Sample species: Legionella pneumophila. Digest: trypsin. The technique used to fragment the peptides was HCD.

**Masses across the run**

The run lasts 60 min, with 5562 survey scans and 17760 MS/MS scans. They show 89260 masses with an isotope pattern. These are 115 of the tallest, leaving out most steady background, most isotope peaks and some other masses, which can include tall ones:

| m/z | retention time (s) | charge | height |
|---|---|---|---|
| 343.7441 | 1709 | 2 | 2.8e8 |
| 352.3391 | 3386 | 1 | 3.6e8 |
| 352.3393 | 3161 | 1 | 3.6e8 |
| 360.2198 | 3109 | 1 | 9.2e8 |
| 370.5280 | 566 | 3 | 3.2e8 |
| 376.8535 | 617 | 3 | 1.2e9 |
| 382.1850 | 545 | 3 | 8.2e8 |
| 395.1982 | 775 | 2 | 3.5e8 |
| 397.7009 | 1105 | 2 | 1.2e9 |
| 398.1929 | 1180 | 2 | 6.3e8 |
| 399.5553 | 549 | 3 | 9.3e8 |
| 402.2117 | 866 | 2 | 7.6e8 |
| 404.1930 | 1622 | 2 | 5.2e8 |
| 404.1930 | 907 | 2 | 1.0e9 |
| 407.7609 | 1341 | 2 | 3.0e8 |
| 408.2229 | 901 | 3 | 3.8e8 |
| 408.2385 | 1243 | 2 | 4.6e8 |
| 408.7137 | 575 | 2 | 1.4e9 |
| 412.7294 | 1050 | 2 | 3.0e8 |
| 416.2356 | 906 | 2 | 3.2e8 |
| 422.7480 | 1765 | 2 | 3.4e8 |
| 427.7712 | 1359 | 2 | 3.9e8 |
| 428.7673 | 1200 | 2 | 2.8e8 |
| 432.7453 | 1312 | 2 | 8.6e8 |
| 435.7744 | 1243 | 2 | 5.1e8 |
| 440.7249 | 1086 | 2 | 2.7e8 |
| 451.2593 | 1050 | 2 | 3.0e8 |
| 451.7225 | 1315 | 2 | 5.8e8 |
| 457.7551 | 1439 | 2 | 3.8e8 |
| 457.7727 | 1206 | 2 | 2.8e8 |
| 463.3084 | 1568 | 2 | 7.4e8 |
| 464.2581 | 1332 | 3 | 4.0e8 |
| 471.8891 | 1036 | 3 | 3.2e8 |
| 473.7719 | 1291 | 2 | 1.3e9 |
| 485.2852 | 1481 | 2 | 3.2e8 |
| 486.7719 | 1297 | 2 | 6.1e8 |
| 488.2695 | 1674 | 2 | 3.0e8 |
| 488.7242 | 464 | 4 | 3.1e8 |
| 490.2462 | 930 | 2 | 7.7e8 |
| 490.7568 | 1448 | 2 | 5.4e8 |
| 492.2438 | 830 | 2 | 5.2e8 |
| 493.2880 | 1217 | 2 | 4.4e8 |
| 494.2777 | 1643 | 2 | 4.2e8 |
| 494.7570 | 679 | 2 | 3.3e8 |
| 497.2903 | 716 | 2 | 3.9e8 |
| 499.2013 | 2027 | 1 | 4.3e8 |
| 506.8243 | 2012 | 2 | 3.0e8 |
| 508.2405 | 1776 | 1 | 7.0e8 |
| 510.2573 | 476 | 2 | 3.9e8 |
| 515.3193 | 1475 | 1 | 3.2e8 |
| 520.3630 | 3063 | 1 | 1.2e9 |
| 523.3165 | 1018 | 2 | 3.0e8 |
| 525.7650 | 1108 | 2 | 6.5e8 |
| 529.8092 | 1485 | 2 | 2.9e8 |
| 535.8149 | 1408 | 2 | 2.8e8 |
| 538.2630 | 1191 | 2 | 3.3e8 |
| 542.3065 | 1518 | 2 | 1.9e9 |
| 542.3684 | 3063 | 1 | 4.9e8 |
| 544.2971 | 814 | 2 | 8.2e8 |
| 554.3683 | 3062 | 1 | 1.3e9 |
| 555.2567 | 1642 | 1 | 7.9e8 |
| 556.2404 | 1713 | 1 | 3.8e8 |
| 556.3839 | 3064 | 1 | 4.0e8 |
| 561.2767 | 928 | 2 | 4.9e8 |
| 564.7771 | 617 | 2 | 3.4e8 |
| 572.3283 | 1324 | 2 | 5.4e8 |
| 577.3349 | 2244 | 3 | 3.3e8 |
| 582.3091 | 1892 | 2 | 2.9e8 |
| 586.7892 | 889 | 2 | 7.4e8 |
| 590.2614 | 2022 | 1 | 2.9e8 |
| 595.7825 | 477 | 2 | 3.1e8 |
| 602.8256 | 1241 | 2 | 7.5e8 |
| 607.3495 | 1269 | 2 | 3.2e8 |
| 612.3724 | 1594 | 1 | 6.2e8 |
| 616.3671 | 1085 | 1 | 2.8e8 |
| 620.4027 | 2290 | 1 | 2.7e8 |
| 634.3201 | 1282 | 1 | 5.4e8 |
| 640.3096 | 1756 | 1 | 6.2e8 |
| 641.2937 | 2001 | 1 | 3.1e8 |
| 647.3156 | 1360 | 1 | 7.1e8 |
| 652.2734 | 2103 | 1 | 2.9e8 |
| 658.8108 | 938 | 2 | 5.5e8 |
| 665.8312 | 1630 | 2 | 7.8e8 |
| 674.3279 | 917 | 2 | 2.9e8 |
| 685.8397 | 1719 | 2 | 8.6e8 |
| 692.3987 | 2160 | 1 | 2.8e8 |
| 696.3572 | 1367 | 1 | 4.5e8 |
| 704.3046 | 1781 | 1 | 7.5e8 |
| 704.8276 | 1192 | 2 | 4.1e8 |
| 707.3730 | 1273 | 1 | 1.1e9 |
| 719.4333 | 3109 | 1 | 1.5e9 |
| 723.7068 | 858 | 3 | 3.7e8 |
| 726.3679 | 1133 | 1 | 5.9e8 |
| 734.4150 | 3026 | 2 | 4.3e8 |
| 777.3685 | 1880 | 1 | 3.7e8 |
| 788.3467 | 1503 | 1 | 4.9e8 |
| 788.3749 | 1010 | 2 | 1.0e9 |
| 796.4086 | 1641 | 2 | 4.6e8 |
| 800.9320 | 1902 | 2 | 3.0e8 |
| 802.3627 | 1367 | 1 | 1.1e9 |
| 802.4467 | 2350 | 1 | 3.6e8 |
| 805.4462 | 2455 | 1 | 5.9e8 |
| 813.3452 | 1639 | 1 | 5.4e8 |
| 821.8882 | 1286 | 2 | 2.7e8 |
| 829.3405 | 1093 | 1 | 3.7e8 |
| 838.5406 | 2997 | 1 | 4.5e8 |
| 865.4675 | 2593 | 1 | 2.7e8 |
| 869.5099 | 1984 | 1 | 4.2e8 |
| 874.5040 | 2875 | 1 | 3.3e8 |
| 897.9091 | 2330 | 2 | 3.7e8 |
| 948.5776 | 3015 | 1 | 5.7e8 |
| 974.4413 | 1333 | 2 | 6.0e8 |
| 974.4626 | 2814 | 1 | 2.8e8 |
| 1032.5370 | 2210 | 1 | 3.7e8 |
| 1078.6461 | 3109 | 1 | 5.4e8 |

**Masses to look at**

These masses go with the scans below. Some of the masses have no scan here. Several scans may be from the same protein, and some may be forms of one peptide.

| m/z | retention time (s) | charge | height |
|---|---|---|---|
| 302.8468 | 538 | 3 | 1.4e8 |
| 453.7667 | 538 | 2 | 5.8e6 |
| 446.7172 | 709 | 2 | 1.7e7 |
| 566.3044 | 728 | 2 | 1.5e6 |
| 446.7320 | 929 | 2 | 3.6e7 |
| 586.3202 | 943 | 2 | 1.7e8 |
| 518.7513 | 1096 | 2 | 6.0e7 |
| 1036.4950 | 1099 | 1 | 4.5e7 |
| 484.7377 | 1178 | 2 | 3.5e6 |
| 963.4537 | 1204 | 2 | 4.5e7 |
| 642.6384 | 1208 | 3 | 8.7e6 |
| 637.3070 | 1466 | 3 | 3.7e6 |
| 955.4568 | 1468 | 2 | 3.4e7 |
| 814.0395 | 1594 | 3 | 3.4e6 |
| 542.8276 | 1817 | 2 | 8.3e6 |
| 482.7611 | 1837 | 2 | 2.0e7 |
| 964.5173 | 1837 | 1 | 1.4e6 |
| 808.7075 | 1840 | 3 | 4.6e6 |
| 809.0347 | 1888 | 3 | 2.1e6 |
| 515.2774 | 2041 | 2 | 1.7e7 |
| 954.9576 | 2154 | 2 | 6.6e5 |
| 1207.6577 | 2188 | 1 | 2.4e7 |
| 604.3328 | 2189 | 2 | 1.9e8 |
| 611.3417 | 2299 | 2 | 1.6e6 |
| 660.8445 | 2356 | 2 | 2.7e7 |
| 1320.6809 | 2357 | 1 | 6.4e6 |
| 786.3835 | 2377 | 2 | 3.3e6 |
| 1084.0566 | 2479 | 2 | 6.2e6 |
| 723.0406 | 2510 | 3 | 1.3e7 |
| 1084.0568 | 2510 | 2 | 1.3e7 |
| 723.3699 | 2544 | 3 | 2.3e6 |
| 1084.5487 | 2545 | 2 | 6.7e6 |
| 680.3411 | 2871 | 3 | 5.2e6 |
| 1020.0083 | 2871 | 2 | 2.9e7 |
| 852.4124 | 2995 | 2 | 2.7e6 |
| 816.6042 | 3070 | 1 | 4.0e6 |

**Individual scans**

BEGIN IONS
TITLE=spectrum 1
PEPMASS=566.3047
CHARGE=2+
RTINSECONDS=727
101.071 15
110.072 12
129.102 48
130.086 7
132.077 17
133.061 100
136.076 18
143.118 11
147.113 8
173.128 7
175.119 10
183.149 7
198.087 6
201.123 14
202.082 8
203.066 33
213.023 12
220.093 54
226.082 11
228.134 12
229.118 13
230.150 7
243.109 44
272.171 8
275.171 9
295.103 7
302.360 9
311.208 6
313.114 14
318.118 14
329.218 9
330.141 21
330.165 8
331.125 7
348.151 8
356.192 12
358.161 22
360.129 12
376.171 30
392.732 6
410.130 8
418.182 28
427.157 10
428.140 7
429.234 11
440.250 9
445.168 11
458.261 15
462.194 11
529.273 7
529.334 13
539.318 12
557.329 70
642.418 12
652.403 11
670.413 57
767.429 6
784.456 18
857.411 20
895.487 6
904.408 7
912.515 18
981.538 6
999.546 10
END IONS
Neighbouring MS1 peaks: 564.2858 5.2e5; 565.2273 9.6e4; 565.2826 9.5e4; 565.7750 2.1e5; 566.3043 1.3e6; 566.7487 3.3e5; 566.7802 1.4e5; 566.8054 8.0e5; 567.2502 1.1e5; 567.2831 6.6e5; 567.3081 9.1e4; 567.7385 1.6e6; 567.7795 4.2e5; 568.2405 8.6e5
Ions assigned: 101.071 Imm-Q; 133.061 y1; 173.128 internal TV-28; 201.123 internal TV; 202.082 y2-18; 203.066 y2-17; 220.093 y2; 228.134 internal IN; 229.118 internal VE; 230.150 b2; 243.109 internal NQ; 311.208 b3-18; 329.218 b3; 330.141 y3-18; 330.165 internal TVE; 331.125 y3-17; 348.151 y3; 356.192 internal INQ; 392.732 b7(2+); 429.234 internal TVEV; 440.250 b4-18; 445.168 y4-17; 458.261 b4; 462.194 y4; 529.334 a5; 539.318 b5-18; 557.329 b5; 642.418 a6; 652.403 b6-18; 670.413 b6; 767.429 b7-17; 784.456 b7; 895.487 b8-17; 912.515 b8; 981.538 b9-18; 999.546 b9
Best candidate: KTVEVINQSN
Reliability: 99%

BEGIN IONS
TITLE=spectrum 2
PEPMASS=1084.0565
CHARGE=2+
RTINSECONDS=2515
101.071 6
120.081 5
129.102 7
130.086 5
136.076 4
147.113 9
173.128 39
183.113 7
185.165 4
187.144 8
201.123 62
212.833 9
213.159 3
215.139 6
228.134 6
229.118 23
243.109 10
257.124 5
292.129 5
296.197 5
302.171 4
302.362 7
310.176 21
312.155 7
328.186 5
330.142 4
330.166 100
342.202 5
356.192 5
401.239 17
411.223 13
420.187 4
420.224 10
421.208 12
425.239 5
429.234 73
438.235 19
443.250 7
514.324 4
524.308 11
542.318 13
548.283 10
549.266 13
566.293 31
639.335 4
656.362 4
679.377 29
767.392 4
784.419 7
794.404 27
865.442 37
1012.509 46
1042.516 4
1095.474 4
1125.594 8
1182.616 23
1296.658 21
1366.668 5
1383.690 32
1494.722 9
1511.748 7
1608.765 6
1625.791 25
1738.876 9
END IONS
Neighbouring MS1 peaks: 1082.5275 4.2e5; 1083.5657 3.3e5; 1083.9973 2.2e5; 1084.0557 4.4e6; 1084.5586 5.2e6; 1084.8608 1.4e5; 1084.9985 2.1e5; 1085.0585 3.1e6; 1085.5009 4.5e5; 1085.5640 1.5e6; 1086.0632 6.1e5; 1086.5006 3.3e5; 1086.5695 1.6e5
Ions assigned: 101.071 Imm-Q; 120.081 Imm-F; 129.102 y1-18; 130.086 y1-17; 136.076 Imm-Y; 147.113 y1; 173.128 a2; 183.113 b2-18; 185.165 internal VI-28; 201.123 b2; 213.159 internal VI; 228.134 internal IN; 229.118 internal VE; 243.109 internal NQ; 257.124 internal QQ; 292.129 internal QY; 302.171 a3; 310.176 y2; 312.155 b3-18; 328.186 internal VEV; 330.142 internal NQS; 330.166 b3; 342.202 internal EVI; 356.192 internal INQ; 401.239 a4; 411.223 b4-18; 420.187 internal QQY; 420.224 y3-18; 421.208 y3-17; 429.234 b4; 438.235 y3; 514.324 a5; 524.308 b5-18; 542.318 b5; 548.283 y4-18; 549.266 y4-17; 566.293 y4; 639.335 b6-17; 656.362 b6; 679.377 y5; 767.392 b7-17; 784.419 b7; 794.404 y6; 865.442 y7; 1012.509 y8; 1042.516 b10; 1125.594 y9; 1182.616 y10; 1296.658 y11; 1366.668 y12-17; 1383.690 y12; 1494.722 y13-17; 1511.748 y13; 1608.765 y14-17; 1625.791 y14; 1738.876 y15
Best candidate: TVEVINQSNGLFADIQQYK
Reliability: 99%

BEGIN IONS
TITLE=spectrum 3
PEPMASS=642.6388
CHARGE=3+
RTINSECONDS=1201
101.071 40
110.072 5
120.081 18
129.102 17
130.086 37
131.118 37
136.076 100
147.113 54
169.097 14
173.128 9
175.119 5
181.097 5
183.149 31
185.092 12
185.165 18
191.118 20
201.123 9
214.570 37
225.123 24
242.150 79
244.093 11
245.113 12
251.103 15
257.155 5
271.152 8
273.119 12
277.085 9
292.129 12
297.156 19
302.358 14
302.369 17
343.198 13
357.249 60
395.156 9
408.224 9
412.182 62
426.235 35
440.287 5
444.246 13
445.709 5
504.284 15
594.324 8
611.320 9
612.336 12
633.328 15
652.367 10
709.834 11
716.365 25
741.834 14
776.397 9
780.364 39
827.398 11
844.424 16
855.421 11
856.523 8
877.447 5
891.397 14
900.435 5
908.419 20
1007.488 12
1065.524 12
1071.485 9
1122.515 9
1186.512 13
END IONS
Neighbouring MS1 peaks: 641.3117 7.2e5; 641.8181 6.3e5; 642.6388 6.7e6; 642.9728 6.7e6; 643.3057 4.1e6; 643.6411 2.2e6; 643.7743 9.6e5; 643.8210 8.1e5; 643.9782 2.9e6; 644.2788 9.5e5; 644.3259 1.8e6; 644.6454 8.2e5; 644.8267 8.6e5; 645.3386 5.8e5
Ions assigned: 101.071 Imm-Q; 129.102 y1-18; 130.086 y1-17; 136.076 Imm-Y; 147.113 y1; 169.097 internal PA; 225.123 b2-17; 242.150 b2; 244.093 internal QD; 277.085 internal M[Oxidation]E; 292.129 internal YQ; 297.156 internal PAQ; 343.198 b3; 357.249 y3; 412.182 internal PAQD; 426.235 b4-18; 440.287 y4-64; 444.246 b4; 445.709 y7-18(2+); 504.284 y4; 594.324 b6-18; 612.336 b6; 633.328 y5; 709.834 y12-64(2+); 716.365 y6-64; 741.834 y12(2+); 780.364 y6; 844.424 y7-64; 855.421 b8; 891.397 y7-17; 908.419 y7; 1007.488 y8-64; 1071.485 y8; 1122.515 y9-64; 1186.512 y9
Best candidate: LQTTPAQDYQM[Oxidation]EM[Oxidation]PIK
Reliability: 99%

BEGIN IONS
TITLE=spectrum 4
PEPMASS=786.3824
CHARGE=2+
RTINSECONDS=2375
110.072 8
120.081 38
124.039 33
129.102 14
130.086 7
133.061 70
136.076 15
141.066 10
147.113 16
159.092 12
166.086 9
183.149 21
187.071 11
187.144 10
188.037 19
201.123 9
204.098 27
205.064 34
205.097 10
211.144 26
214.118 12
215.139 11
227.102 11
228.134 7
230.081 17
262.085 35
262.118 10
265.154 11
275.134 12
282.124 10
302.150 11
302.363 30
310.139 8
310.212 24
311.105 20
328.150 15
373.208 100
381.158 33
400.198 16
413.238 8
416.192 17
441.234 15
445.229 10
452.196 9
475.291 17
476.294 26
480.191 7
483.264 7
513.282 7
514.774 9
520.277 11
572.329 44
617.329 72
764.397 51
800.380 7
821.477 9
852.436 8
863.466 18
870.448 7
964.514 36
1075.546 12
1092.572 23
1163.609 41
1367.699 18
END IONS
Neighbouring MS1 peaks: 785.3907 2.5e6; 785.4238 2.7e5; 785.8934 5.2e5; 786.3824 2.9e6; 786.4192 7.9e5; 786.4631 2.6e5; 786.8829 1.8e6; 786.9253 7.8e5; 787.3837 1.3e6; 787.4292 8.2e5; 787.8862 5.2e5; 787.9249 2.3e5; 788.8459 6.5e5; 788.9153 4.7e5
Ions assigned: 120.081 Imm-F; 129.102 y1-18; 130.086 y1-17; 141.066 b2-64; 147.113 y1; 201.123 internal TV; 205.064 b2; 205.097 internal GF; 227.102 internal PE; 262.085 b3; 373.208 y3; 416.192 b5-64; 452.196 a5; 480.191 b5; 520.277 y4; 617.329 y5; 764.397 y6; 863.466 y7; 964.514 y8; 1075.546 y9-17; 1092.572 y9; 1163.609 y10; 1367.699 y12
Best candidate: GM[Oxidation]GFAQTVFPFPEK
Reliability: 99%

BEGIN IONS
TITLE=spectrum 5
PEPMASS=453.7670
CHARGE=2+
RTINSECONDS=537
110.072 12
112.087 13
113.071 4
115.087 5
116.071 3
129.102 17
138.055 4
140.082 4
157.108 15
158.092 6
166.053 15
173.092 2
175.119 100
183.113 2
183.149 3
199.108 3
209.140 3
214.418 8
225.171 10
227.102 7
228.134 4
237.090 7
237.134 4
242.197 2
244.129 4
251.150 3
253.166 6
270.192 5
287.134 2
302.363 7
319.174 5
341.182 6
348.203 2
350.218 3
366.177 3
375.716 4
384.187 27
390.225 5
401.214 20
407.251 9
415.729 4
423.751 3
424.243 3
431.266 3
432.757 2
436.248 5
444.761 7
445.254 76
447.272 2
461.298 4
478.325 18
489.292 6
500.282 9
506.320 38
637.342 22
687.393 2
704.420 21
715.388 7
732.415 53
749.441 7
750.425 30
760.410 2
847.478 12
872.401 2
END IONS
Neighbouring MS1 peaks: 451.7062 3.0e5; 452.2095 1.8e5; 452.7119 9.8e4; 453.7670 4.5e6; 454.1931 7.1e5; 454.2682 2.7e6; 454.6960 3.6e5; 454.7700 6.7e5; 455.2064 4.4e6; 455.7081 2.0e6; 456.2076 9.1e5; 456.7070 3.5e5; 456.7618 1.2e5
Ions assigned: 110.072 Imm-H; 112.087 Imm-R-17; 157.108 y1-18; 158.092 y1-17; 175.119 y1; 199.108 internal PE-28; 209.140 internal HV-28; 227.102 internal PE; 237.134 internal HV; 242.197 a2; 251.150 internal LH; 253.166 b2-17; 270.192 b2; 287.134 y2-17; 319.174 y5(2+); 350.218 internal LHV; 375.716 y6(2+); 384.187 y3-17; 390.225 b3-17; 401.214 y3; 407.251 b3; 444.761 p-18(2+); 445.254 p-17(2+); 447.272 internal LHVP; 478.325 a4; 489.292 b4-17; 500.282 y4; 506.320 b4; 637.342 y5; 704.420 a6; 715.388 b6-17; 732.415 b6; 750.425 y6
Best candidate: RLHVPER
Reliability: 98%

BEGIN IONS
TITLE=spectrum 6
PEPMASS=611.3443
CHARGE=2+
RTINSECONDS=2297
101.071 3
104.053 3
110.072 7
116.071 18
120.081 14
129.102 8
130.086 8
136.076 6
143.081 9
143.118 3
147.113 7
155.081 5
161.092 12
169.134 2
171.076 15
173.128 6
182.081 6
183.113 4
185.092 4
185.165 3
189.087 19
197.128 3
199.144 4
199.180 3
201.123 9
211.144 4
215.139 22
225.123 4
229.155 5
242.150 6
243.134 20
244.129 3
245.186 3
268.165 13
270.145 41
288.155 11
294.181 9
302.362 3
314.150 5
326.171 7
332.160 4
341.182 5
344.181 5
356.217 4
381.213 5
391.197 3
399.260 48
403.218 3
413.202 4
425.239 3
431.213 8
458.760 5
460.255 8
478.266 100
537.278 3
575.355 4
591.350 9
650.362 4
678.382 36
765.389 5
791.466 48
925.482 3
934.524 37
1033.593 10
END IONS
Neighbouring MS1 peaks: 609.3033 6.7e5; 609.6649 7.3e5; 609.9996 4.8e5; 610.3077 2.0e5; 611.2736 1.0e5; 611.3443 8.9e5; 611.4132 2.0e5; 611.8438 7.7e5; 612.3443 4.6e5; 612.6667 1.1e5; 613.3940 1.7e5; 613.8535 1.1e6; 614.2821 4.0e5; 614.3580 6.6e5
Ions assigned: 120.081 Imm-F; 129.102 y1-18; 130.086 y1-17; 147.113 y1; 161.092 a2; 171.076 b2-18; 173.128 internal TV-28; 183.113 internal TV-18; 185.092 internal PS; 189.087 b2; 201.123 internal TV; 211.144 internal IP; 215.139 internal VE[Methyl]-28; 225.123 internal VE[Methyl]-18; 243.134 internal VE[Methyl]; 270.145 b3-18; 288.155 b3; 294.181 y2; 314.150 internal PSF-18; 326.171 internal TVE[Methyl]-18; 332.160 internal PSF; 344.181 internal TVE[Methyl]; 356.217 internal VE[Methyl]L; 381.213 y3; 403.218 a4; 413.202 b4-18; 431.213 b4; 458.760 y8-18(2+); 460.255 y4-18; 478.266 y4; 591.350 y5; 678.382 y6; 791.466 y7; 934.524 y8; 1033.593 y9
Best candidate: STVE[Methyl]LSIPSFK
Reliability: 90%

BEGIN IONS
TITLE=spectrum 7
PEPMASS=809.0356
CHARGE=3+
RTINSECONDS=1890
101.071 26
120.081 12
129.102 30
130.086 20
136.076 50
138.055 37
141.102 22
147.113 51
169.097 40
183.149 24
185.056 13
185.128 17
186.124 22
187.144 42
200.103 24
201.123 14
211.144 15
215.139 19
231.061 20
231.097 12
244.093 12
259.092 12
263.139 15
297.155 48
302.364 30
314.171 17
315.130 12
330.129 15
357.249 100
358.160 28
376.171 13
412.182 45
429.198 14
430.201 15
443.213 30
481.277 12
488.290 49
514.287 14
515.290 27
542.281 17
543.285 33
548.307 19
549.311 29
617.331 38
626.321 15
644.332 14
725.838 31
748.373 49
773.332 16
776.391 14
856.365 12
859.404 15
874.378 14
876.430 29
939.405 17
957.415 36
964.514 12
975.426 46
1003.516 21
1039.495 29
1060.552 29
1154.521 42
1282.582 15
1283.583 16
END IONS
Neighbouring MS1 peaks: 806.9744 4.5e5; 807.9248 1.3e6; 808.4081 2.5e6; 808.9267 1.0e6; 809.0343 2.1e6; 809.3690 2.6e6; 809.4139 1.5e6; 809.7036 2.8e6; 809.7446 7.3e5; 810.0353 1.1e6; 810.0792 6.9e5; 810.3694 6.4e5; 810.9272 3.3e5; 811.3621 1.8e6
Ions assigned: 101.071 Imm-Q; 129.102 y1-18; 130.086 y1-17; 136.076 Imm-Y; 141.102 internal PA-28; 147.113 y1; 169.097 internal PA; 183.149 internal PI-28; 186.124 internal GK; 200.103 internal AQ; 211.144 internal PI; 231.061 b2; 231.097 internal Q[Deamidated]T; 244.093 internal QD; 297.155 internal PAQ; 315.130 internal AQD; 357.249 y3; 412.182 internal PAQD; 429.198 internal Q[Deamidated]TTP; 430.201 y7-17(2+); 488.290 y4; 617.331 y5; 725.838 y12(2+); 748.373 y6; 773.332 b7; 856.365 b8-18; 859.404 y7-17; 874.378 b8; 876.430 y7; 957.415 b9-18; 975.426 b9; 1039.495 y8; 1154.521 y9; 1282.582 y10; 1283.583 y10+i
Best candidate: DDDGKLQ[Deamidated]TTPAQDYQMEMPIK
Reliability: 95%

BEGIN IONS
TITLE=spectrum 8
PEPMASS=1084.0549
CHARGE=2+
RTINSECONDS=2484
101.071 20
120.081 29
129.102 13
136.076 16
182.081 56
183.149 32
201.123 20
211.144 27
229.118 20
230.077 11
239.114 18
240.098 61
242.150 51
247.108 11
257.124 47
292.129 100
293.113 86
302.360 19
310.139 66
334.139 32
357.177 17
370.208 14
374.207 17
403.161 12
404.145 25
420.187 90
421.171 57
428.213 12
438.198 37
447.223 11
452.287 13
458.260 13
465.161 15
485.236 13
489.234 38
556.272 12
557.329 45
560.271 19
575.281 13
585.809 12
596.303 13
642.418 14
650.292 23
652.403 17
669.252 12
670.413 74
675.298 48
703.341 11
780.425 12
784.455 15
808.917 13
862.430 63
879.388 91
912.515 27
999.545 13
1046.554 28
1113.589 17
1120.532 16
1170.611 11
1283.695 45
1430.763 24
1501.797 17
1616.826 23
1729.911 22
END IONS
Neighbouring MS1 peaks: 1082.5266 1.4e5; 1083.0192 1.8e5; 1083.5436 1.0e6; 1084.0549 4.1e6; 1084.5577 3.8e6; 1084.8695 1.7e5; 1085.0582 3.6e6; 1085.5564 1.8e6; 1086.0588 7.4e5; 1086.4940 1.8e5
Against scan 1, this peptide measures about 1035.50 Da heavier. Shared peaks include that scan's b4, b5, b6, b7, b8 and b9.
Ions assigned: 101.071 Imm-Q; 120.081 Imm-F; 136.076 Imm-Y; 182.081 y1; 292.129 y2-18; 293.113 y2-17; 310.139 y2; 334.139 internal FAD; 357.177 internal DIQ; 370.208 internal IQQ; 420.187 y3-18; 421.171 y3-17; 428.213 internal ADIQ; 438.198 y3; 447.223 internal LFAD; 458.260 b4; 485.236 internal DIQQ; 557.329 b5; 585.809 b11(2+); 642.418 a6; 652.403 b6-18; 670.413 b6; 784.455 b7; 808.917 b15(2+); 912.515 b8; 999.545 b9; 1113.589 b10; 1170.611 b11; 1283.695 b12; 1430.763 b13; 1501.797 b14; 1616.826 b15; 1729.911 b16
Best candidate: KTVEVINQSNGLFADIQQY
Reliability: 99%

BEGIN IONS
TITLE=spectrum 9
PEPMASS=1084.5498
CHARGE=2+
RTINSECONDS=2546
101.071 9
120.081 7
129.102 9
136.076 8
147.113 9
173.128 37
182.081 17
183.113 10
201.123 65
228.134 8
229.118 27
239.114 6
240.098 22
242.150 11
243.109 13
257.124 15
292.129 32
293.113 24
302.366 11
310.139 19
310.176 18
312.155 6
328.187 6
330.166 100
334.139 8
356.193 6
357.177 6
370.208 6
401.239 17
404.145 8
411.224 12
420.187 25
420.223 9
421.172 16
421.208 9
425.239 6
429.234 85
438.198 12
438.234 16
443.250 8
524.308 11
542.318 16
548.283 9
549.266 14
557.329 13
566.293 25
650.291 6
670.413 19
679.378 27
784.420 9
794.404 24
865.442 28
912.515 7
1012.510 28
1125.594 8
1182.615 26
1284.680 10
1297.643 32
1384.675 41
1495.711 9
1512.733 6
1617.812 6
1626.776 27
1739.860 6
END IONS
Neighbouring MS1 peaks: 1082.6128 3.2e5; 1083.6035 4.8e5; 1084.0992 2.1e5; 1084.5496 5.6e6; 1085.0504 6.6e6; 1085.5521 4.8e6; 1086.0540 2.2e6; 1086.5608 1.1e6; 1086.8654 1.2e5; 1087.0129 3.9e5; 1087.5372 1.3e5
Compared with scan 2, the neutral mass is about 0.99 Da heavier. Recurring here: scan 2's y3, y4, y5, y6, y7, y8, y9 and y10. Shifted by that mass: scan 2's y11 to 1297.643, y12 to 1384.675, y13 to 1512.733, y14 to 1626.776, y15 to 1739.860.
Ions assigned: 101.071 Imm-Q; 120.081 Imm-F; 129.102 y1-18; 136.076 Imm-Y; 147.113 y1; 173.128 a2; 183.113 b2-18; 201.123 b2; 228.134 internal IN; 229.118 internal VE; 242.150 internal IQ; 243.109 internal NQ; 257.124 internal QQ; 292.129 internal QY; 310.176 y2; 312.155 b3-18; 328.187 internal VEV; 330.166 b3; 334.139 internal FAD; 356.193 internal INQ; 357.177 internal DIQ; 370.208 internal IQQ; 401.239 a4; 411.224 b4-18; 420.187 internal QQY; 420.223 y3-18; 421.208 y3-17; 429.234 b4; 438.234 y3; 524.308 b5-18; 542.318 b5; 548.283 y4-18; 549.266 y4-17; 566.293 y4; 679.378 y5; 784.420 b7; 794.404 y6; 865.442 y7; 1012.510 y8; 1125.594 y9; 1182.615 y10; 1297.643 y11; 1384.675 y12; 1495.711 y13-17; 1512.733 y13; 1626.776 y14; 1739.860 y15
Best candidate: TVEVINQSN[Deamidated]GLFADIQQYK
Reliability: 99%

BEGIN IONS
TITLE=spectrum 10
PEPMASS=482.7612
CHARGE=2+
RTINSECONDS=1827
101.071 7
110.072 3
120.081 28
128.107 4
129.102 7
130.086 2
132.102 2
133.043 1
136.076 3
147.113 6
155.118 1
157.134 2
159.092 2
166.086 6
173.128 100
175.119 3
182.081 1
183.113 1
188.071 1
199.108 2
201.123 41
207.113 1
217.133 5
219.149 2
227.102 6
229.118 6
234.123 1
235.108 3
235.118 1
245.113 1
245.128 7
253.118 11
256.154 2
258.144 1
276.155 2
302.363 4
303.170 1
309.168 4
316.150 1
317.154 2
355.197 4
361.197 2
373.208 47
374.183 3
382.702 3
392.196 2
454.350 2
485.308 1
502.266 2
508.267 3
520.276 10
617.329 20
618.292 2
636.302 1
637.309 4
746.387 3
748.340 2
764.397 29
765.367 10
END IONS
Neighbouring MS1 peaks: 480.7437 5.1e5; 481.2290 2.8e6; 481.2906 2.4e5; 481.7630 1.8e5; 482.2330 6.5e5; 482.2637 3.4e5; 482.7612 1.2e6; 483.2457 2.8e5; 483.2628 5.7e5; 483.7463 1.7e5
Against scan 4, this peptide measures about 607.24 Da lighter. Recurring here: scan 4's y1, y3, y4, y5 and y6.
Ions assigned: 120.081 Imm-F; 129.102 y1-18; 130.086 y1-17; 147.113 y1; 173.128 a2; 183.113 b2-18; 199.108 internal PE-28; 201.123 b2; 217.133 internal FP-28; 227.102 internal PE; 245.128 internal FP; 258.144 y2-18; 276.155 y2; 309.168 y5(2+); 355.197 y3-18; 373.208 y3; 382.702 y6(2+); 392.196 internal FPF; 502.266 y4-18; 520.276 y4; 617.329 y5; 746.387 y6-18; 764.397 y6
Best candidate: TVFPFPEK
Reliability: 99%

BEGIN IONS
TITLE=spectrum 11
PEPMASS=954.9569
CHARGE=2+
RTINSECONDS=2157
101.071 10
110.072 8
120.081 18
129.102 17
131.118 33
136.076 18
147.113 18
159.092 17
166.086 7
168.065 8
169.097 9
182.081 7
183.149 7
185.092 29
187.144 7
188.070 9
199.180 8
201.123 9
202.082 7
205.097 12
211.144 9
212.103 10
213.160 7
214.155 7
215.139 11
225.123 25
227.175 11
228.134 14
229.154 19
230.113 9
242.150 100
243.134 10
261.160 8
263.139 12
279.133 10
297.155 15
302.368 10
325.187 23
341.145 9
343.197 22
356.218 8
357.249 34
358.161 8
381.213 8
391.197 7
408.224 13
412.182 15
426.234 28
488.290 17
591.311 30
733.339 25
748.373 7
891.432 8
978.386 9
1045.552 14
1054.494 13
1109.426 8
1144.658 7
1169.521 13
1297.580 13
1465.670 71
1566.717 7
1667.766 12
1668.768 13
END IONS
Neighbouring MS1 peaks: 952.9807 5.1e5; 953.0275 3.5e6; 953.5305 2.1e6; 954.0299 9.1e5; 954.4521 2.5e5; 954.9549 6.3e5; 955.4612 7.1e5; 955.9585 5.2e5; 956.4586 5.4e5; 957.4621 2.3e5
Ions assigned: 101.071 Imm-Q; 129.102 y1-18; 136.076 Imm-Y; 147.113 y1; 169.097 internal PA; 183.149 internal PI-28; 211.144 internal PI; 212.103 internal QT-18; 214.155 a2; 225.123 b2-17; 230.113 internal QT; 242.150 b2; 297.155 internal PAQ; 325.187 b3-18; 343.197 b3; 357.249 y3; 412.182 internal PAQD; 426.234 b4-18; 488.290 y4; 733.339 y12(2+); 748.373 y6; 891.432 y7; 1054.494 y8; 1169.521 y9; 1297.580 y10; 1465.670 y12; 1566.717 y13; 1667.766 y14; 1668.768 y14+i
Best candidate: LQTTPAQDYE[Methyl]MEMPIK
Reliability: 85%
Close rivals: another sequence or form - 15%

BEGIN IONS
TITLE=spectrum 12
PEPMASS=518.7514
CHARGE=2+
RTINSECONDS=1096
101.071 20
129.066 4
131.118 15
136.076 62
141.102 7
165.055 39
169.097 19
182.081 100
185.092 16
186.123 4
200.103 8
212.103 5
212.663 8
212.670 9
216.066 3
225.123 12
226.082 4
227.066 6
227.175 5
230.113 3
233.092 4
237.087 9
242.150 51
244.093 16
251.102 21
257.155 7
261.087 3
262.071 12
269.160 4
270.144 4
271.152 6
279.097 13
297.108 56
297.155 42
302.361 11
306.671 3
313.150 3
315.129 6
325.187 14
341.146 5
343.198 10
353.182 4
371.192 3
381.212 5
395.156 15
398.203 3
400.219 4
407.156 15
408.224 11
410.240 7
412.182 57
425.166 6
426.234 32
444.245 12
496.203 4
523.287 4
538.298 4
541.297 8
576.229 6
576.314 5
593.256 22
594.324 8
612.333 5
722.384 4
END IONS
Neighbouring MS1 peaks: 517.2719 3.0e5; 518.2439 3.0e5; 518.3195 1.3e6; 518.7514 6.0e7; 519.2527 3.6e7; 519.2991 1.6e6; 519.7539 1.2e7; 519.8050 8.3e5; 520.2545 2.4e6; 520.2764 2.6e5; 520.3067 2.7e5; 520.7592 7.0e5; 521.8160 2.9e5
Compared with scan 11, this peptide measures about 872.41 Da lighter. Shared peaks include that scan's b2 and b3. Moved by the same mass: scan 11's y8 to 182.081 (y1 here), y9 to 297.108 (y2 here), y10 to 425.166 (y3 here), y12 to 593.256 (y5 here).
Ions assigned: 101.071 Imm-Q; 136.076 Imm-Y; 141.102 internal PA-28; 169.097 internal PA; 182.081 y1; 200.103 internal AQ; 212.103 internal QT-18; 225.123 b2-17; 230.113 internal QT; 242.150 b2; 244.093 internal QD; 270.144 internal TPA; 279.097 y2-18; 297.108 y2; 297.155 internal PAQ; 315.129 internal AQD; 325.187 b3-18; 343.198 b3; 371.192 internal TTPA; 398.203 internal TPAQ; 407.156 y3-18; 412.182 internal PAQD; 425.166 y3; 426.234 b4-18; 444.245 b4; 496.203 y4; 523.287 b5-18; 541.297 b5; 576.229 y5-17; 593.256 y5; 594.324 b6-18; 612.333 b6; 722.384 b7-18
Best candidate: LQTTPAQDY
Reliability: 99%

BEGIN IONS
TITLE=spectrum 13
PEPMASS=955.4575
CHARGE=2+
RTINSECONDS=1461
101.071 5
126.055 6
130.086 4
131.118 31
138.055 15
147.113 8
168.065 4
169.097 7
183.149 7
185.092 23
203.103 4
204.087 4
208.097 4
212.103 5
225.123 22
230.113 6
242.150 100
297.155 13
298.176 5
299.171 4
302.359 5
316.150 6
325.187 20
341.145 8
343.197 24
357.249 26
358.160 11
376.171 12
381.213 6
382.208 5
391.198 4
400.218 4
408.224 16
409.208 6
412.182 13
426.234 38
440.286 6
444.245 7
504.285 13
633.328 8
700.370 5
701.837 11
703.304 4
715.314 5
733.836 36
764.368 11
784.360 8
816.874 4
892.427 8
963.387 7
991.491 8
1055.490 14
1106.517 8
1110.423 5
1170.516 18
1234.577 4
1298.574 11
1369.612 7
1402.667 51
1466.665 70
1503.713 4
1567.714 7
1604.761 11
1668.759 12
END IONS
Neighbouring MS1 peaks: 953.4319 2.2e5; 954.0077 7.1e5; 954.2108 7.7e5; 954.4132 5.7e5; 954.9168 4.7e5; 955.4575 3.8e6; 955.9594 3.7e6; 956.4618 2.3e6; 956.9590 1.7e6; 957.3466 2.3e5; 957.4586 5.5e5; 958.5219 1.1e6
Against scan 3, this peptide measures about 15.99 Da lighter. Recurring here: that scan's b2, b3, b4, y1, y3, y4 and y5. Moved by the same mass, divided by the ion's charge: that scan's y6 to 764.368, y7 to 892.427, y8 to 1055.490, y9 to 1170.516, y12(2+) to 733.836.
Ions assigned: 101.071 Imm-Q; 130.086 y1-17; 147.113 y1; 169.097 internal PA; 185.092 internal TT-18; 203.103 internal TT; 212.103 internal QT-18; 225.123 b2-17; 230.113 internal QT; 242.150 b2; 297.155 internal PAQ; 325.187 b3-18; 343.197 b3; 357.249 y3; 412.182 internal PAQD; 426.234 b4-18; 440.286 y4-64; 444.245 b4; 504.285 y4; 633.328 y5; 700.370 y6-64; 701.837 y12-64(2+); 703.304 internal PAQDYQ; 733.836 y12(2+); 764.368 y6; 784.360 y13(2+); 892.427 y7; 991.491 y8-64; 1055.490 y8; 1106.517 y9-64; 1170.516 y9; 1234.577 y10-64; 1298.574 y10; 1369.612 y11; 1402.667 y12-64; 1466.665 y12; 1503.713 y13-64; 1567.714 y13; 1604.761 y14-64; 1668.759 y14
Best candidate: LQTTPAQDYQMEM[Oxidation]PIK
Reliability: 99%

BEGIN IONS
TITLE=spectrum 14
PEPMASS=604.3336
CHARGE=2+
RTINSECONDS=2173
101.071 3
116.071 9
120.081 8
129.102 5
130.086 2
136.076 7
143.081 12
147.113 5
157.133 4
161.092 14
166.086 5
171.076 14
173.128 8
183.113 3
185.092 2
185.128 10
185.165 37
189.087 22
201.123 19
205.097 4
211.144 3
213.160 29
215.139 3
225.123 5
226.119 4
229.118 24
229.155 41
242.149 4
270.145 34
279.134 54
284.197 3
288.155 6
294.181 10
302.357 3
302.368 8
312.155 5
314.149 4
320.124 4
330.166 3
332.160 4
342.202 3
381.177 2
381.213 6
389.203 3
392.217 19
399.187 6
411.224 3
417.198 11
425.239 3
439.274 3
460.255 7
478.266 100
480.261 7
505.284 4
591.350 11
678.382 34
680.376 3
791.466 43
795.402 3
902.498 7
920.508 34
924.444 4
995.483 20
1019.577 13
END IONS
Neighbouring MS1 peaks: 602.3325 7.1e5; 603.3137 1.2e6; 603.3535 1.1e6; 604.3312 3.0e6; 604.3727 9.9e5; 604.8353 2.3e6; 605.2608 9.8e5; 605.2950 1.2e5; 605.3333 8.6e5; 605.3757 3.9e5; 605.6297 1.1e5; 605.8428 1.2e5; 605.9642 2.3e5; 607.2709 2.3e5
Relative to scan 6, the neutral mass is about 14.02 Da lighter. Recurring here: that scan's b3, y1, y2, y3, y4, y5, y6 and y7. Shifted by that mass: that scan's b4 to 417.198, y8 to 920.508, y9 to 1019.577.
Ions assigned: 120.081 Imm-F; 129.102 y1-18; 130.086 y1-17; 147.113 y1; 161.092 a2; 171.076 b2-18; 173.128 internal TV-28; 183.113 internal TV-18; 185.092 internal PS; 189.087 b2; 201.123 internal TV; 211.144 internal IP; 229.118 internal VE; 270.145 b3-18; 288.155 b3; 294.181 y2; 312.155 internal TVE-18; 314.149 internal PSF-18; 330.166 internal TVE; 332.160 internal PSF; 342.202 internal VEL; 381.213 y3; 389.203 a4; 399.187 b4-18; 417.198 b4; 460.255 y4-18; 478.266 y4; 591.350 y5; 678.382 y6; 791.466 y7; 902.498 y8-18; 920.508 y8; 1019.577 y9
Best candidate: STVELSIPSFK
Reliability: 99%

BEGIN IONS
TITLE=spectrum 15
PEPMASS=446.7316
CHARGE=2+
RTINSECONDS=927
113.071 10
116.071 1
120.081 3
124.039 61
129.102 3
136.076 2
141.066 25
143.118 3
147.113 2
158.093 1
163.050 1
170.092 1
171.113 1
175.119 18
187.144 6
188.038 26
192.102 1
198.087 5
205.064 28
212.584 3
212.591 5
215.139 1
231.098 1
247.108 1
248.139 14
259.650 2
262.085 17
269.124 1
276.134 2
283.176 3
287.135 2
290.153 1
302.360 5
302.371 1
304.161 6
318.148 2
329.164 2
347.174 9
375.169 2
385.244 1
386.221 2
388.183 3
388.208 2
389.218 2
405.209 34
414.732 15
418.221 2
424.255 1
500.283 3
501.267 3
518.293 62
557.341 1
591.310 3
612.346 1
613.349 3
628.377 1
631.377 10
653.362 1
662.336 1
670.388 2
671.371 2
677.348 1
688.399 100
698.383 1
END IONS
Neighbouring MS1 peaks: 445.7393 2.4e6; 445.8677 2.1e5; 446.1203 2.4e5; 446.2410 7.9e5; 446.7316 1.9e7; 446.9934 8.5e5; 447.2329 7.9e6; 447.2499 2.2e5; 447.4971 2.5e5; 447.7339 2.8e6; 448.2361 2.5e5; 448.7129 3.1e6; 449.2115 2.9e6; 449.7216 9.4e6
Ions assigned: 141.066 b2-64; 143.118 internal GI-28; 158.093 y1-17; 171.113 internal GI; 175.119 y1; 187.144 internal LT-28; 198.087 b3-64; 205.064 b2; 215.139 internal LT; 231.098 internal TE; 259.650 y4(2+); 262.085 b3; 287.135 y2-17; 304.161 y2; 318.148 internal M[Oxidation]GI; 347.174 a4; 375.169 b4; 385.244 internal GILT; 386.221 y7-64(2+); 388.183 y3-17; 405.209 y3; 414.732 p-64(2+); 418.221 y7(2+); 424.255 b5-64; 500.283 y4-18; 501.267 y4-17; 518.293 y4; 631.377 y5; 670.388 y6-18; 671.371 y6-17; 688.399 y6
Best candidate: GM[Oxidation]GILTER
Reliability: 99%

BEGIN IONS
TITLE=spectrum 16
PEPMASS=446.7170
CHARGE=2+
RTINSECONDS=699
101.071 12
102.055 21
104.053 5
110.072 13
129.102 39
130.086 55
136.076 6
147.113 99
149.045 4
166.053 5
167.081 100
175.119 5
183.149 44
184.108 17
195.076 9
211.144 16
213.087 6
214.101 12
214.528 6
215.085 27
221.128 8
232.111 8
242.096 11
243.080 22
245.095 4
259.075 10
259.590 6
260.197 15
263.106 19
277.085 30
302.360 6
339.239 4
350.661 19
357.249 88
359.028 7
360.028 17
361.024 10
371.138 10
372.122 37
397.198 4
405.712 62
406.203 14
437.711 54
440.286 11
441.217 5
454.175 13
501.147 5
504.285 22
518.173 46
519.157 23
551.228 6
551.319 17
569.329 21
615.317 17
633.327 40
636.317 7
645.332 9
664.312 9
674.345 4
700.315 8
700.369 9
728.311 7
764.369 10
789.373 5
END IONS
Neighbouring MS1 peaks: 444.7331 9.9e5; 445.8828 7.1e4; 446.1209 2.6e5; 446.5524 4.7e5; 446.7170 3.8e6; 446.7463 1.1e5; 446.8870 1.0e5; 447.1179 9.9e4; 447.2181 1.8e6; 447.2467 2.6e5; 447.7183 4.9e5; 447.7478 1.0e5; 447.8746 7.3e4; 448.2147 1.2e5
Against scan 13, this peptide measures about 1017.48 Da lighter. Recurring here: that scan's y1, y3, y4, y5 and y6.
Ions assigned: 101.071 a1; 102.055 Imm-E; 104.053 Imm-M; 129.102 y1-18; 130.086 y1-17; 147.113 y1; 183.149 internal PI-28; 211.144 internal PI; 232.111 a2; 242.096 b2-18; 243.080 b2-17; 245.095 internal M[Oxidation]P; 259.075 internal EM[Oxidation]-18; 260.197 y2; 277.085 internal EM[Oxidation]; 339.239 y3-18; 357.249 y3; 371.138 b3-18; 372.122 b3-17; 437.711 p-18(2+); 440.286 y4-64; 504.285 y4; 518.173 b4-18; 519.157 b4-17; 569.329 y5-64; 615.317 y5-18; 633.327 y5; 700.369 y6-64; 728.311 b6-18; 764.369 y6
Best candidate: QMEM[Oxidation]PIK
Reliability: 99%

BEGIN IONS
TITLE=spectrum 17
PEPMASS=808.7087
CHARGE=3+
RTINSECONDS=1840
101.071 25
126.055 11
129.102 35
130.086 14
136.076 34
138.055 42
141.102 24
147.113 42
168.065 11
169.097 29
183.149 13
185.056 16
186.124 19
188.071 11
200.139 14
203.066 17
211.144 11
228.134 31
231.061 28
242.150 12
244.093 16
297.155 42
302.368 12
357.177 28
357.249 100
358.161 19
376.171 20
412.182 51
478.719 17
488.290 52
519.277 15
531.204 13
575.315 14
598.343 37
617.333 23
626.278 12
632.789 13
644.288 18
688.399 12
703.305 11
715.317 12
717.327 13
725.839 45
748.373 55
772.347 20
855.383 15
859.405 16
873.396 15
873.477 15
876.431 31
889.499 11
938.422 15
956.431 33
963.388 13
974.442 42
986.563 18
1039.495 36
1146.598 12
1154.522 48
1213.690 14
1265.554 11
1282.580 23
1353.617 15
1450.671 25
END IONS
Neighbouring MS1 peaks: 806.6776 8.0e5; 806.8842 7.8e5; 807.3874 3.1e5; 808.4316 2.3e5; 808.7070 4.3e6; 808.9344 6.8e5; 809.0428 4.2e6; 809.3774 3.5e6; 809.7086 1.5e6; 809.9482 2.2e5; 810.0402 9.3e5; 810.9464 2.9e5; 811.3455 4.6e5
Compared with scan 7, the neutral mass is about 0.98 Da lighter. Shared peaks include scan 7's y4, y5, y6, y7, y8, y9, y10 and y12(2+). Moved by the same mass: scan 7's b7 to 772.347, b8 to 873.396, b9 to 974.442.
Ions assigned: 101.071 Imm-Q; 129.102 y1-18; 130.086 y1-17; 136.076 Imm-Y; 141.102 internal PA-28; 147.113 y1; 169.097 internal PA; 183.149 internal PI-28; 186.124 internal GK; 203.066 a2; 211.144 internal PI; 231.061 b2; 242.150 internal LQ; 244.093 internal QD; 297.155 internal PAQ; 357.249 y3; 412.182 internal PAQD; 478.719 b9-18(2+); 488.290 y4; 531.204 b5; 617.333 y5; 626.278 b6-18; 632.789 y10-18(2+); 644.288 b6; 703.305 internal PAQDYQ; 717.327 y12-17(2+); 725.839 y12(2+); 748.373 y6; 772.347 b7; 855.383 b8-18; 859.405 y7-17; 873.396 b8; 876.431 y7; 956.431 b9-18; 974.442 b9; 1039.495 y8; 1154.522 y9; 1265.554 y10-17; 1282.580 y10; 1353.617 y11; 1450.671 y12
Best candidate: DDDGKLQTTPAQDYQMEMPIK
Reliability: 99%

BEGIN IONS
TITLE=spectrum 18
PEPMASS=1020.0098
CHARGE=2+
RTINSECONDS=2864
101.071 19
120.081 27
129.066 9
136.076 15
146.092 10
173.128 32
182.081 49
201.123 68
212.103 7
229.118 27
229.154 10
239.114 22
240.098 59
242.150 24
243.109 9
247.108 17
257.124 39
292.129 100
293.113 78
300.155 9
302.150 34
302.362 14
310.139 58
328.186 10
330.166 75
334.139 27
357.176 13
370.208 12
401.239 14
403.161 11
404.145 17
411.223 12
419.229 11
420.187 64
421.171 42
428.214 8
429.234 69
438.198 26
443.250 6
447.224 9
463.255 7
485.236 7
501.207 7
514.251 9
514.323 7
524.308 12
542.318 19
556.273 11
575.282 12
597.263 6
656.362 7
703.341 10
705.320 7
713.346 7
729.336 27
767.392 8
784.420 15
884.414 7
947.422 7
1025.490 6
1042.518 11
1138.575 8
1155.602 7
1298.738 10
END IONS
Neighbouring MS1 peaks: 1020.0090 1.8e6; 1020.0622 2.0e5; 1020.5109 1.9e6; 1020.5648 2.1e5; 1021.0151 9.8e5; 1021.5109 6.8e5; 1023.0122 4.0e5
Relative to scan 8, this peptide measures about 128.09 Da lighter. Shared peaks include that scan's y1, y2 and y3. Shifted by that mass: that scan's b4 to 330.166 (b3 here), b5 to 429.234 (b4 here), b6 to 542.318 (b5 here), b7 to 656.362 (b6 here), b8 to 784.420 (b7 here).
Ions assigned: 101.071 Imm-Q; 120.081 Imm-F; 136.076 Imm-Y; 173.128 a2; 182.081 y1; 201.123 b2; 229.118 internal VE; 242.150 internal IQ; 243.109 internal NQ; 257.124 internal QQ; 292.129 y2-18; 293.113 y2-17; 300.155 internal ADI; 310.139 y2; 328.186 internal VEV; 330.166 b3; 334.139 internal FAD; 357.176 internal DIQ; 370.208 internal IQQ; 401.239 a4; 411.223 b4-18; 420.187 y3-18; 421.171 y3-17; 428.214 internal ADIQ; 429.234 b4; 438.198 y3; 447.224 internal LFAD; 485.236 internal DIQQ; 514.323 a5; 524.308 b5-18; 542.318 b5; 656.362 b6; 767.392 b7-17; 784.420 b7; 884.414 y7; 1025.490 b10-17; 1042.518 b10; 1138.575 b11-17; 1155.602 b11
Best candidate: TVEVINQSNGLFADIQQY
Reliability: 99%

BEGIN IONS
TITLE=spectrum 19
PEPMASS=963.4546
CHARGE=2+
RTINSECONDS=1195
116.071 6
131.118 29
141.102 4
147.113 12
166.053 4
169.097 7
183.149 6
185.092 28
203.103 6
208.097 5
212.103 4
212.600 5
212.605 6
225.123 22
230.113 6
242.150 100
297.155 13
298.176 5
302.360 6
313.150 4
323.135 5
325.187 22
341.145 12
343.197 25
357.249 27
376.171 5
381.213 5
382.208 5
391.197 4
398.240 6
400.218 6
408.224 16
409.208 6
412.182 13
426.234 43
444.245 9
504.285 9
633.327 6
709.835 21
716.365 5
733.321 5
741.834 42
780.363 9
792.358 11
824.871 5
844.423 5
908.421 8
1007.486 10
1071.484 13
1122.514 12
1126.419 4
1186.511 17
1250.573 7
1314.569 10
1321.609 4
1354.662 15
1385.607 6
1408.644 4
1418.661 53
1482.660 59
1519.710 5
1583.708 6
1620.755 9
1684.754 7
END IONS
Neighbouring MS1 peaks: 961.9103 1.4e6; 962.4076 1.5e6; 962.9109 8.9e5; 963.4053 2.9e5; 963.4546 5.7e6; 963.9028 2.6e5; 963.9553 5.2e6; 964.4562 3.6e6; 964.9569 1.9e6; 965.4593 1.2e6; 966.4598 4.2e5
The same neutral mass as scan 3, in a different charge state and at about the same time. Recurring here: scan 3's y3, y4, y5, y6, y7, y8, y9 and y12(2+).
Ions assigned: 141.102 internal PA-28; 147.113 y1; 169.097 internal PA; 185.092 internal TT-18; 203.103 internal TT; 212.103 internal QT-18; 225.123 b2-17; 230.113 internal QT; 242.150 b2; 297.155 internal PAQ; 325.187 b3-18; 343.197 b3; 357.249 y3; 412.182 internal PAQD; 426.234 b4-18; 444.245 b4; 504.285 y4; 633.327 y5; 709.835 y12-64(2+); 716.365 y6-64; 733.321 y12-17(2+); 741.834 y12(2+); 780.363 y6; 792.358 y13(2+); 844.423 y7-64; 908.421 y7; 1007.486 y8-64; 1071.484 y8; 1122.514 y9-64; 1186.511 y9; 1250.573 y10-64; 1314.569 y10; 1321.609 y11-64; 1385.607 y11; 1418.661 y12-64; 1482.660 y12; 1519.710 y13-64; 1583.708 y13; 1620.755 y14-64; 1684.754 y14
Best candidate: LQTTPAQDYQM[Oxidation]EM[Oxidation]PIK
Reliability: 99%

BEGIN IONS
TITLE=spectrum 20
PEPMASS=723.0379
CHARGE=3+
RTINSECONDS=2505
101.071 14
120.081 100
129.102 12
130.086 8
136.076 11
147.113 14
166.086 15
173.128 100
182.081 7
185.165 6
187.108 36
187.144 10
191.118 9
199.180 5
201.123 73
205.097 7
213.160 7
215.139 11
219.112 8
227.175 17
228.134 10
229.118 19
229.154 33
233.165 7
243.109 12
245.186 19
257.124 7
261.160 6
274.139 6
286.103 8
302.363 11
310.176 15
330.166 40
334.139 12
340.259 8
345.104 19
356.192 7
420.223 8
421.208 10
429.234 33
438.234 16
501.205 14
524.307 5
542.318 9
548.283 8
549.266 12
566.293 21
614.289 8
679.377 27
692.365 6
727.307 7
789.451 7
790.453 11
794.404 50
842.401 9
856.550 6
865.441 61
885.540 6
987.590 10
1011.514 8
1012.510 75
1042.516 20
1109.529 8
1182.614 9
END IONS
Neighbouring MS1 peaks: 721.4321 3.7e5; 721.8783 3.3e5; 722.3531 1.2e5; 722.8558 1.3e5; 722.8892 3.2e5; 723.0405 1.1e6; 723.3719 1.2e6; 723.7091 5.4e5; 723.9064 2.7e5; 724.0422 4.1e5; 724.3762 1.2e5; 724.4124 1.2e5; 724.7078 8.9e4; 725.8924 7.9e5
Same neutral mass as scan 2, in a different charge state and at about the same time. Shared peaks include scan 2's y2, y3, y4, y5, y6, y7, y8 and y10.
Ions assigned: 101.071 Imm-Q; 120.081 Imm-F; 129.102 y1-18; 130.086 y1-17; 136.076 Imm-Y; 147.113 y1; 173.128 a2; 185.165 internal VI-28; 191.118 internal FA-28; 201.123 b2; 213.160 internal VI; 219.112 internal FA; 228.134 internal IN; 229.118 internal VE; 233.165 internal LF-28; 243.109 internal NQ; 257.124 internal QQ; 261.160 internal LF; 310.176 y2; 330.166 b3; 334.139 internal FAD; 356.192 internal INQ; 420.223 y3-18; 421.208 y3-17; 429.234 b4; 438.234 y3; 524.307 b5-18; 542.318 b5; 548.283 y4-18; 549.266 y4-17; 566.293 y4; 679.377 y5; 794.404 y6; 865.441 y7; 1012.510 y8; 1042.516 b10; 1182.614 y10
Best candidate: TVEVINQSNGLFADIQQYK
Reliability: 99%

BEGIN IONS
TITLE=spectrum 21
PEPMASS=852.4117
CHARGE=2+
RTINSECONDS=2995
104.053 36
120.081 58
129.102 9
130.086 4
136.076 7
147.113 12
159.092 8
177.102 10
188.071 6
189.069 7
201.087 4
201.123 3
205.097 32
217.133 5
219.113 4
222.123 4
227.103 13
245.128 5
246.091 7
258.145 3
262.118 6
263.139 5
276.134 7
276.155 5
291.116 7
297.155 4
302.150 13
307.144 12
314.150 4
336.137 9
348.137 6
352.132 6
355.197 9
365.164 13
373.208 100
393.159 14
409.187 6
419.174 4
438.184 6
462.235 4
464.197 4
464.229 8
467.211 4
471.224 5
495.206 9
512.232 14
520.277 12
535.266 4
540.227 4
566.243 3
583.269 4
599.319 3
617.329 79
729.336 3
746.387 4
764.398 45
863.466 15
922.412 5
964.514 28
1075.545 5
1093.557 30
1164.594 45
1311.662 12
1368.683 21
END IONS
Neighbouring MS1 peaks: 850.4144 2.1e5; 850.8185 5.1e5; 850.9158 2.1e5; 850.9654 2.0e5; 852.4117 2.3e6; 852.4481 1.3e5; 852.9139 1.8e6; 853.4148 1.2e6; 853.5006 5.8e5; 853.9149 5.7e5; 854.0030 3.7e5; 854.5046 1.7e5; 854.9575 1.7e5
Against scan 10, the neutral mass is about 739.30 Da heavier. Shared peaks include that scan's y1, y2, y3, y4, y5 and y6.
Ions assigned: 104.053 Imm-M; 120.081 Imm-F; 129.102 y1-18; 130.086 y1-17; 147.113 y1; 177.102 a2; 189.069 internal GM; 201.087 internal AQ[Deamidated]; 201.123 internal TV; 205.097 b2; 217.133 internal FP-28; 219.113 internal FA; 227.103 internal PE; 245.128 internal FP; 246.091 internal GMG; 258.145 y2-18; 276.134 internal GFA; 276.155 y2; 336.137 b3; 355.197 y3-18; 365.164 a4; 373.208 y3; 393.159 b4; 471.224 internal PFPE; 512.232 a5; 520.277 y4; 540.227 b5; 599.319 y5-18; 617.329 y5; 746.387 y6-18; 764.398 y6; 863.466 y7; 922.412 b9-18; 964.514 y8; 1075.545 y9-18; 1093.557 y9; 1164.594 y10; 1311.662 y11; 1368.683 y12
Best candidate: FGMGFAQ[Deamidated]TVFPFPEK
Reliability: 99%

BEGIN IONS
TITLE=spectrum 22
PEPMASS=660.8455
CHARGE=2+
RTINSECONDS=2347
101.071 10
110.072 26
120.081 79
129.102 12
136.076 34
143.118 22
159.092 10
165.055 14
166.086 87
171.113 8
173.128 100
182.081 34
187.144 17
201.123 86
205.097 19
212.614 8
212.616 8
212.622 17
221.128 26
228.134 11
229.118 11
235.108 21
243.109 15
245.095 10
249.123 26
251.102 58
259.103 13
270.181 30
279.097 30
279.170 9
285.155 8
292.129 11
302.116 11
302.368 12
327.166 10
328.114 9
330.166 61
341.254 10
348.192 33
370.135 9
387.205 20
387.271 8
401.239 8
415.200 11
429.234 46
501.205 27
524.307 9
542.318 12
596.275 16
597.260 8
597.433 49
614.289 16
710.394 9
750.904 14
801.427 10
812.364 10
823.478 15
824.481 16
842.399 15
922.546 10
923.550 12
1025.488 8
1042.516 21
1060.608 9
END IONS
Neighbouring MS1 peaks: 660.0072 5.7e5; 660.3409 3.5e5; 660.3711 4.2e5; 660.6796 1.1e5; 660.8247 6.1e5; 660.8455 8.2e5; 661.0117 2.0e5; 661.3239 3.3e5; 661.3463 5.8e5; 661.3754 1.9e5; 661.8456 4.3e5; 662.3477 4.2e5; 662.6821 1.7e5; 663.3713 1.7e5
Compared with scan 18, this peptide measures about 718.33 Da lighter. Shared peaks include that scan's b2, b3, b4, b5 and b10. Shifted by that mass: that scan's y7 to 166.086 (y1 here).
Ions assigned: 101.071 Imm-Q; 120.081 Imm-F; 166.086 y1; 173.128 a2; 201.123 b2; 259.103 internal SNG; 279.170 y2; 285.155 internal NGL; 330.166 b3; 401.239 a4; 429.234 b4; 524.307 b5-18; 542.318 b5; 1025.488 b10-17; 1042.516 b10
Best candidate: TVEVINQSNGLF
Reliability: 99%

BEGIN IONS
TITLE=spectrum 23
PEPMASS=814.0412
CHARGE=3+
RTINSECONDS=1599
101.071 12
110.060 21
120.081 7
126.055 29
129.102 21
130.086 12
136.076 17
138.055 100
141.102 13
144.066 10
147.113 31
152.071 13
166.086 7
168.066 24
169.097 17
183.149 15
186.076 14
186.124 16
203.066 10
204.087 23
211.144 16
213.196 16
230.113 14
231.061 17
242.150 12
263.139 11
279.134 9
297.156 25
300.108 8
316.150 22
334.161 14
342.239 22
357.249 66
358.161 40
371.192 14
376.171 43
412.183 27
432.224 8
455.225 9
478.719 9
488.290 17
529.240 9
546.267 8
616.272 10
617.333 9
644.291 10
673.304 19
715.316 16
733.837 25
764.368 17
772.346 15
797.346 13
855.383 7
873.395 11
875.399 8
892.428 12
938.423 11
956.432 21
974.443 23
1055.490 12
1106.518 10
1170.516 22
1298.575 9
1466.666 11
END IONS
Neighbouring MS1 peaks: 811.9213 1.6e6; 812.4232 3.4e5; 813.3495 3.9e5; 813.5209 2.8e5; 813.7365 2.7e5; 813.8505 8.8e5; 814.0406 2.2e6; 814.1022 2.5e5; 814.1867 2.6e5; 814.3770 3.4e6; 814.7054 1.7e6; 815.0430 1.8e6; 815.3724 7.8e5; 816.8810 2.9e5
Relative to scan 17, the neutral mass is about 16.00 Da heavier. Shared peaks include scan 17's b6, b7, b8, b9, y1, y3, y4 and y5. Shifted by that mass: that scan's y6 to 764.368, y7 to 892.428, y8 to 1055.490, y9 to 1170.516, y10 to 1298.575.
Ions assigned: 101.071 Imm-Q; 129.102 y1-18; 130.086 y1-17; 136.076 Imm-Y; 147.113 y1; 203.066 a2; 231.061 b2; 297.156 internal PAQ; 357.249 y3; 371.192 internal TTPA; 412.183 internal PAQD; 478.719 b9-18(2+); 488.290 y4; 617.333 y5; 644.291 b6; 733.837 y12(2+); 764.368 y6; 772.346 b7; 855.383 b8-18; 873.395 b8; 875.399 y7-17; 892.428 y7; 956.432 b9-18; 974.443 b9; 1055.490 y8; 1106.518 y9-64; 1170.516 y9; 1298.575 y10; 1466.666 y12
Best candidate: DDDGKLQTTPAQDYQM[Oxidation]EMPIK
Reliability: 99%

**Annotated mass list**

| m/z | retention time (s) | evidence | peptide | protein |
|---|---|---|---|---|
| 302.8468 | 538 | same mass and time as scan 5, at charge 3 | RLHVPER | DUF945 domain-containing protein (A0AAN5T1A0) |
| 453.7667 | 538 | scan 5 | RLHVPER | DUF945 domain-containing protein (A0AAN5T1A0) |
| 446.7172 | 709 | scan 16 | QMEM[Oxidation]PIK | DUF945 domain-containing protein (A0AAN5T1A0) |
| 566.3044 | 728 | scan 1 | KTVEVINQSN | DUF945 domain-containing protein (A0AAN5T1A0) |
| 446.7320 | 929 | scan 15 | GM[Oxidation]GILTER | DUF945 domain-containing protein (A0AAN5T1A0) |
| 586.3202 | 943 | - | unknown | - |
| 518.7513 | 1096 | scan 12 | LQTTPAQDY | DUF945 domain-containing protein (A0AAN5T1A0) |
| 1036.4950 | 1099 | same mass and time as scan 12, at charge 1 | LQTTPAQDY | DUF945 domain-containing protein (A0AAN5T1A0) |
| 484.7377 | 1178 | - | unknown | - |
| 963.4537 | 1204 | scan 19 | LQTTPAQDYQM[Oxidation]EM[Oxidation]PIK | DUF945 domain-containing protein (A0AAN5T1A0) |
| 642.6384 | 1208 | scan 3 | LQTTPAQDYQM[Oxidation]EM[Oxidation]PIK | DUF945 domain-containing protein (A0AAN5T1A0) |
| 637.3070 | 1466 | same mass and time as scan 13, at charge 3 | LQTTPAQDYQMEM[Oxidation]PIK | DUF945 domain-containing protein (A0AAN5T1A0) |
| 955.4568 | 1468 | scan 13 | LQTTPAQDYQMEM[Oxidation]PIK | DUF945 domain-containing protein (A0AAN5T1A0) |
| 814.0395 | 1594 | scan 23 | DDDGKLQTTPAQDYQM[Oxidation]EMPIK | DUF945 domain-containing protein (A0AAN5T1A0) |
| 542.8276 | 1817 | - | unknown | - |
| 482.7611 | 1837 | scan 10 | TVFPFPEK | DUF945 domain-containing protein (A0AAN5T1A0) |
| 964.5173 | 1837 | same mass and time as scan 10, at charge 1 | TVFPFPEK | DUF945 domain-containing protein (A0AAN5T1A0) |
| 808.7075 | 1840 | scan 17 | DDDGKLQTTPAQDYQMEMPIK | DUF945 domain-containing protein (A0AAN5T1A0) |
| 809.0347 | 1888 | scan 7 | DDDGKLQ[Deamidated]TTPAQDYQMEMPIK | DUF945 domain-containing protein (A0AAN5T1A0) |
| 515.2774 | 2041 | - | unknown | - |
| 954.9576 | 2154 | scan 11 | LQTTPAQDYE[Methyl]MEMPIK | DUF945 domain-containing protein (A0AAN5T1A0) (or a close relative) |
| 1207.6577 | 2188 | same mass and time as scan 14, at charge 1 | STVELSIPSFK | DUF945 domain-containing protein (A0AAN5T1A0) |
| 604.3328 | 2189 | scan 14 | STVELSIPSFK | DUF945 domain-containing protein (A0AAN5T1A0) |
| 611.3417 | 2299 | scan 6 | STVE[Methyl]LSIPSFK | DUF945 domain-containing protein (A0AAN5T1A0) |
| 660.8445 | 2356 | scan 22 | TVEVINQSNGLF | DUF945 domain-containing protein (A0AAN5T1A0) |
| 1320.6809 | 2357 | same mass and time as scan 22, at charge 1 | TVEVINQSNGLF | DUF945 domain-containing protein (A0AAN5T1A0) |
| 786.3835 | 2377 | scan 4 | GM[Oxidation]GFAQTVFPFPEK | DUF945 domain-containing protein (A0AAN5T1A0) |
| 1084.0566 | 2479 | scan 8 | KTVEVINQSNGLFADIQQY | DUF945 domain-containing protein (A0AAN5T1A0) |
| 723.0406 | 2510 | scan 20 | TVEVINQSNGLFADIQQYK | DUF945 domain-containing protein (A0AAN5T1A0) |
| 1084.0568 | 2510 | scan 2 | TVEVINQSNGLFADIQQYK | DUF945 domain-containing protein (A0AAN5T1A0) |
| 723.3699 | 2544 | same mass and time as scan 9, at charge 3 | TVEVINQSN[Deamidated]GLFADIQQYK | DUF945 domain-containing protein (A0AAN5T1A0) |
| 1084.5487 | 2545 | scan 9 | TVEVINQSN[Deamidated]GLFADIQQYK | DUF945 domain-containing protein (A0AAN5T1A0) |
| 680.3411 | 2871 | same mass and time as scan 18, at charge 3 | TVEVINQSNGLFADIQQY | DUF945 domain-containing protein (A0AAN5T1A0) |
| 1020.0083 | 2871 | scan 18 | TVEVINQSNGLFADIQQY | DUF945 domain-containing protein (A0AAN5T1A0) |
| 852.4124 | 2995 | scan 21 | FGMGFAQ[Deamidated]TVFPFPEK | DUF945 domain-containing protein (A0AAN5T1A0) |
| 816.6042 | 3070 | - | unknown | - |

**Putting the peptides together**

- Scans 1, 2, 3, 4, 5, 6, 7, 8, 9, 10, 11, 12, 13, 14, 15, 16, 17, 18, 19, 20, 21, 22 and 23: 16 peptides of DUF945 domain-containing protein (JBJ86_08235, A0AAN5T1A0). These scans cover residues 30-37, 41-60, 73-79, 83-103, 118-132 and 162-172 of its 494 residues. 1 of the peptides could also come from a close relative.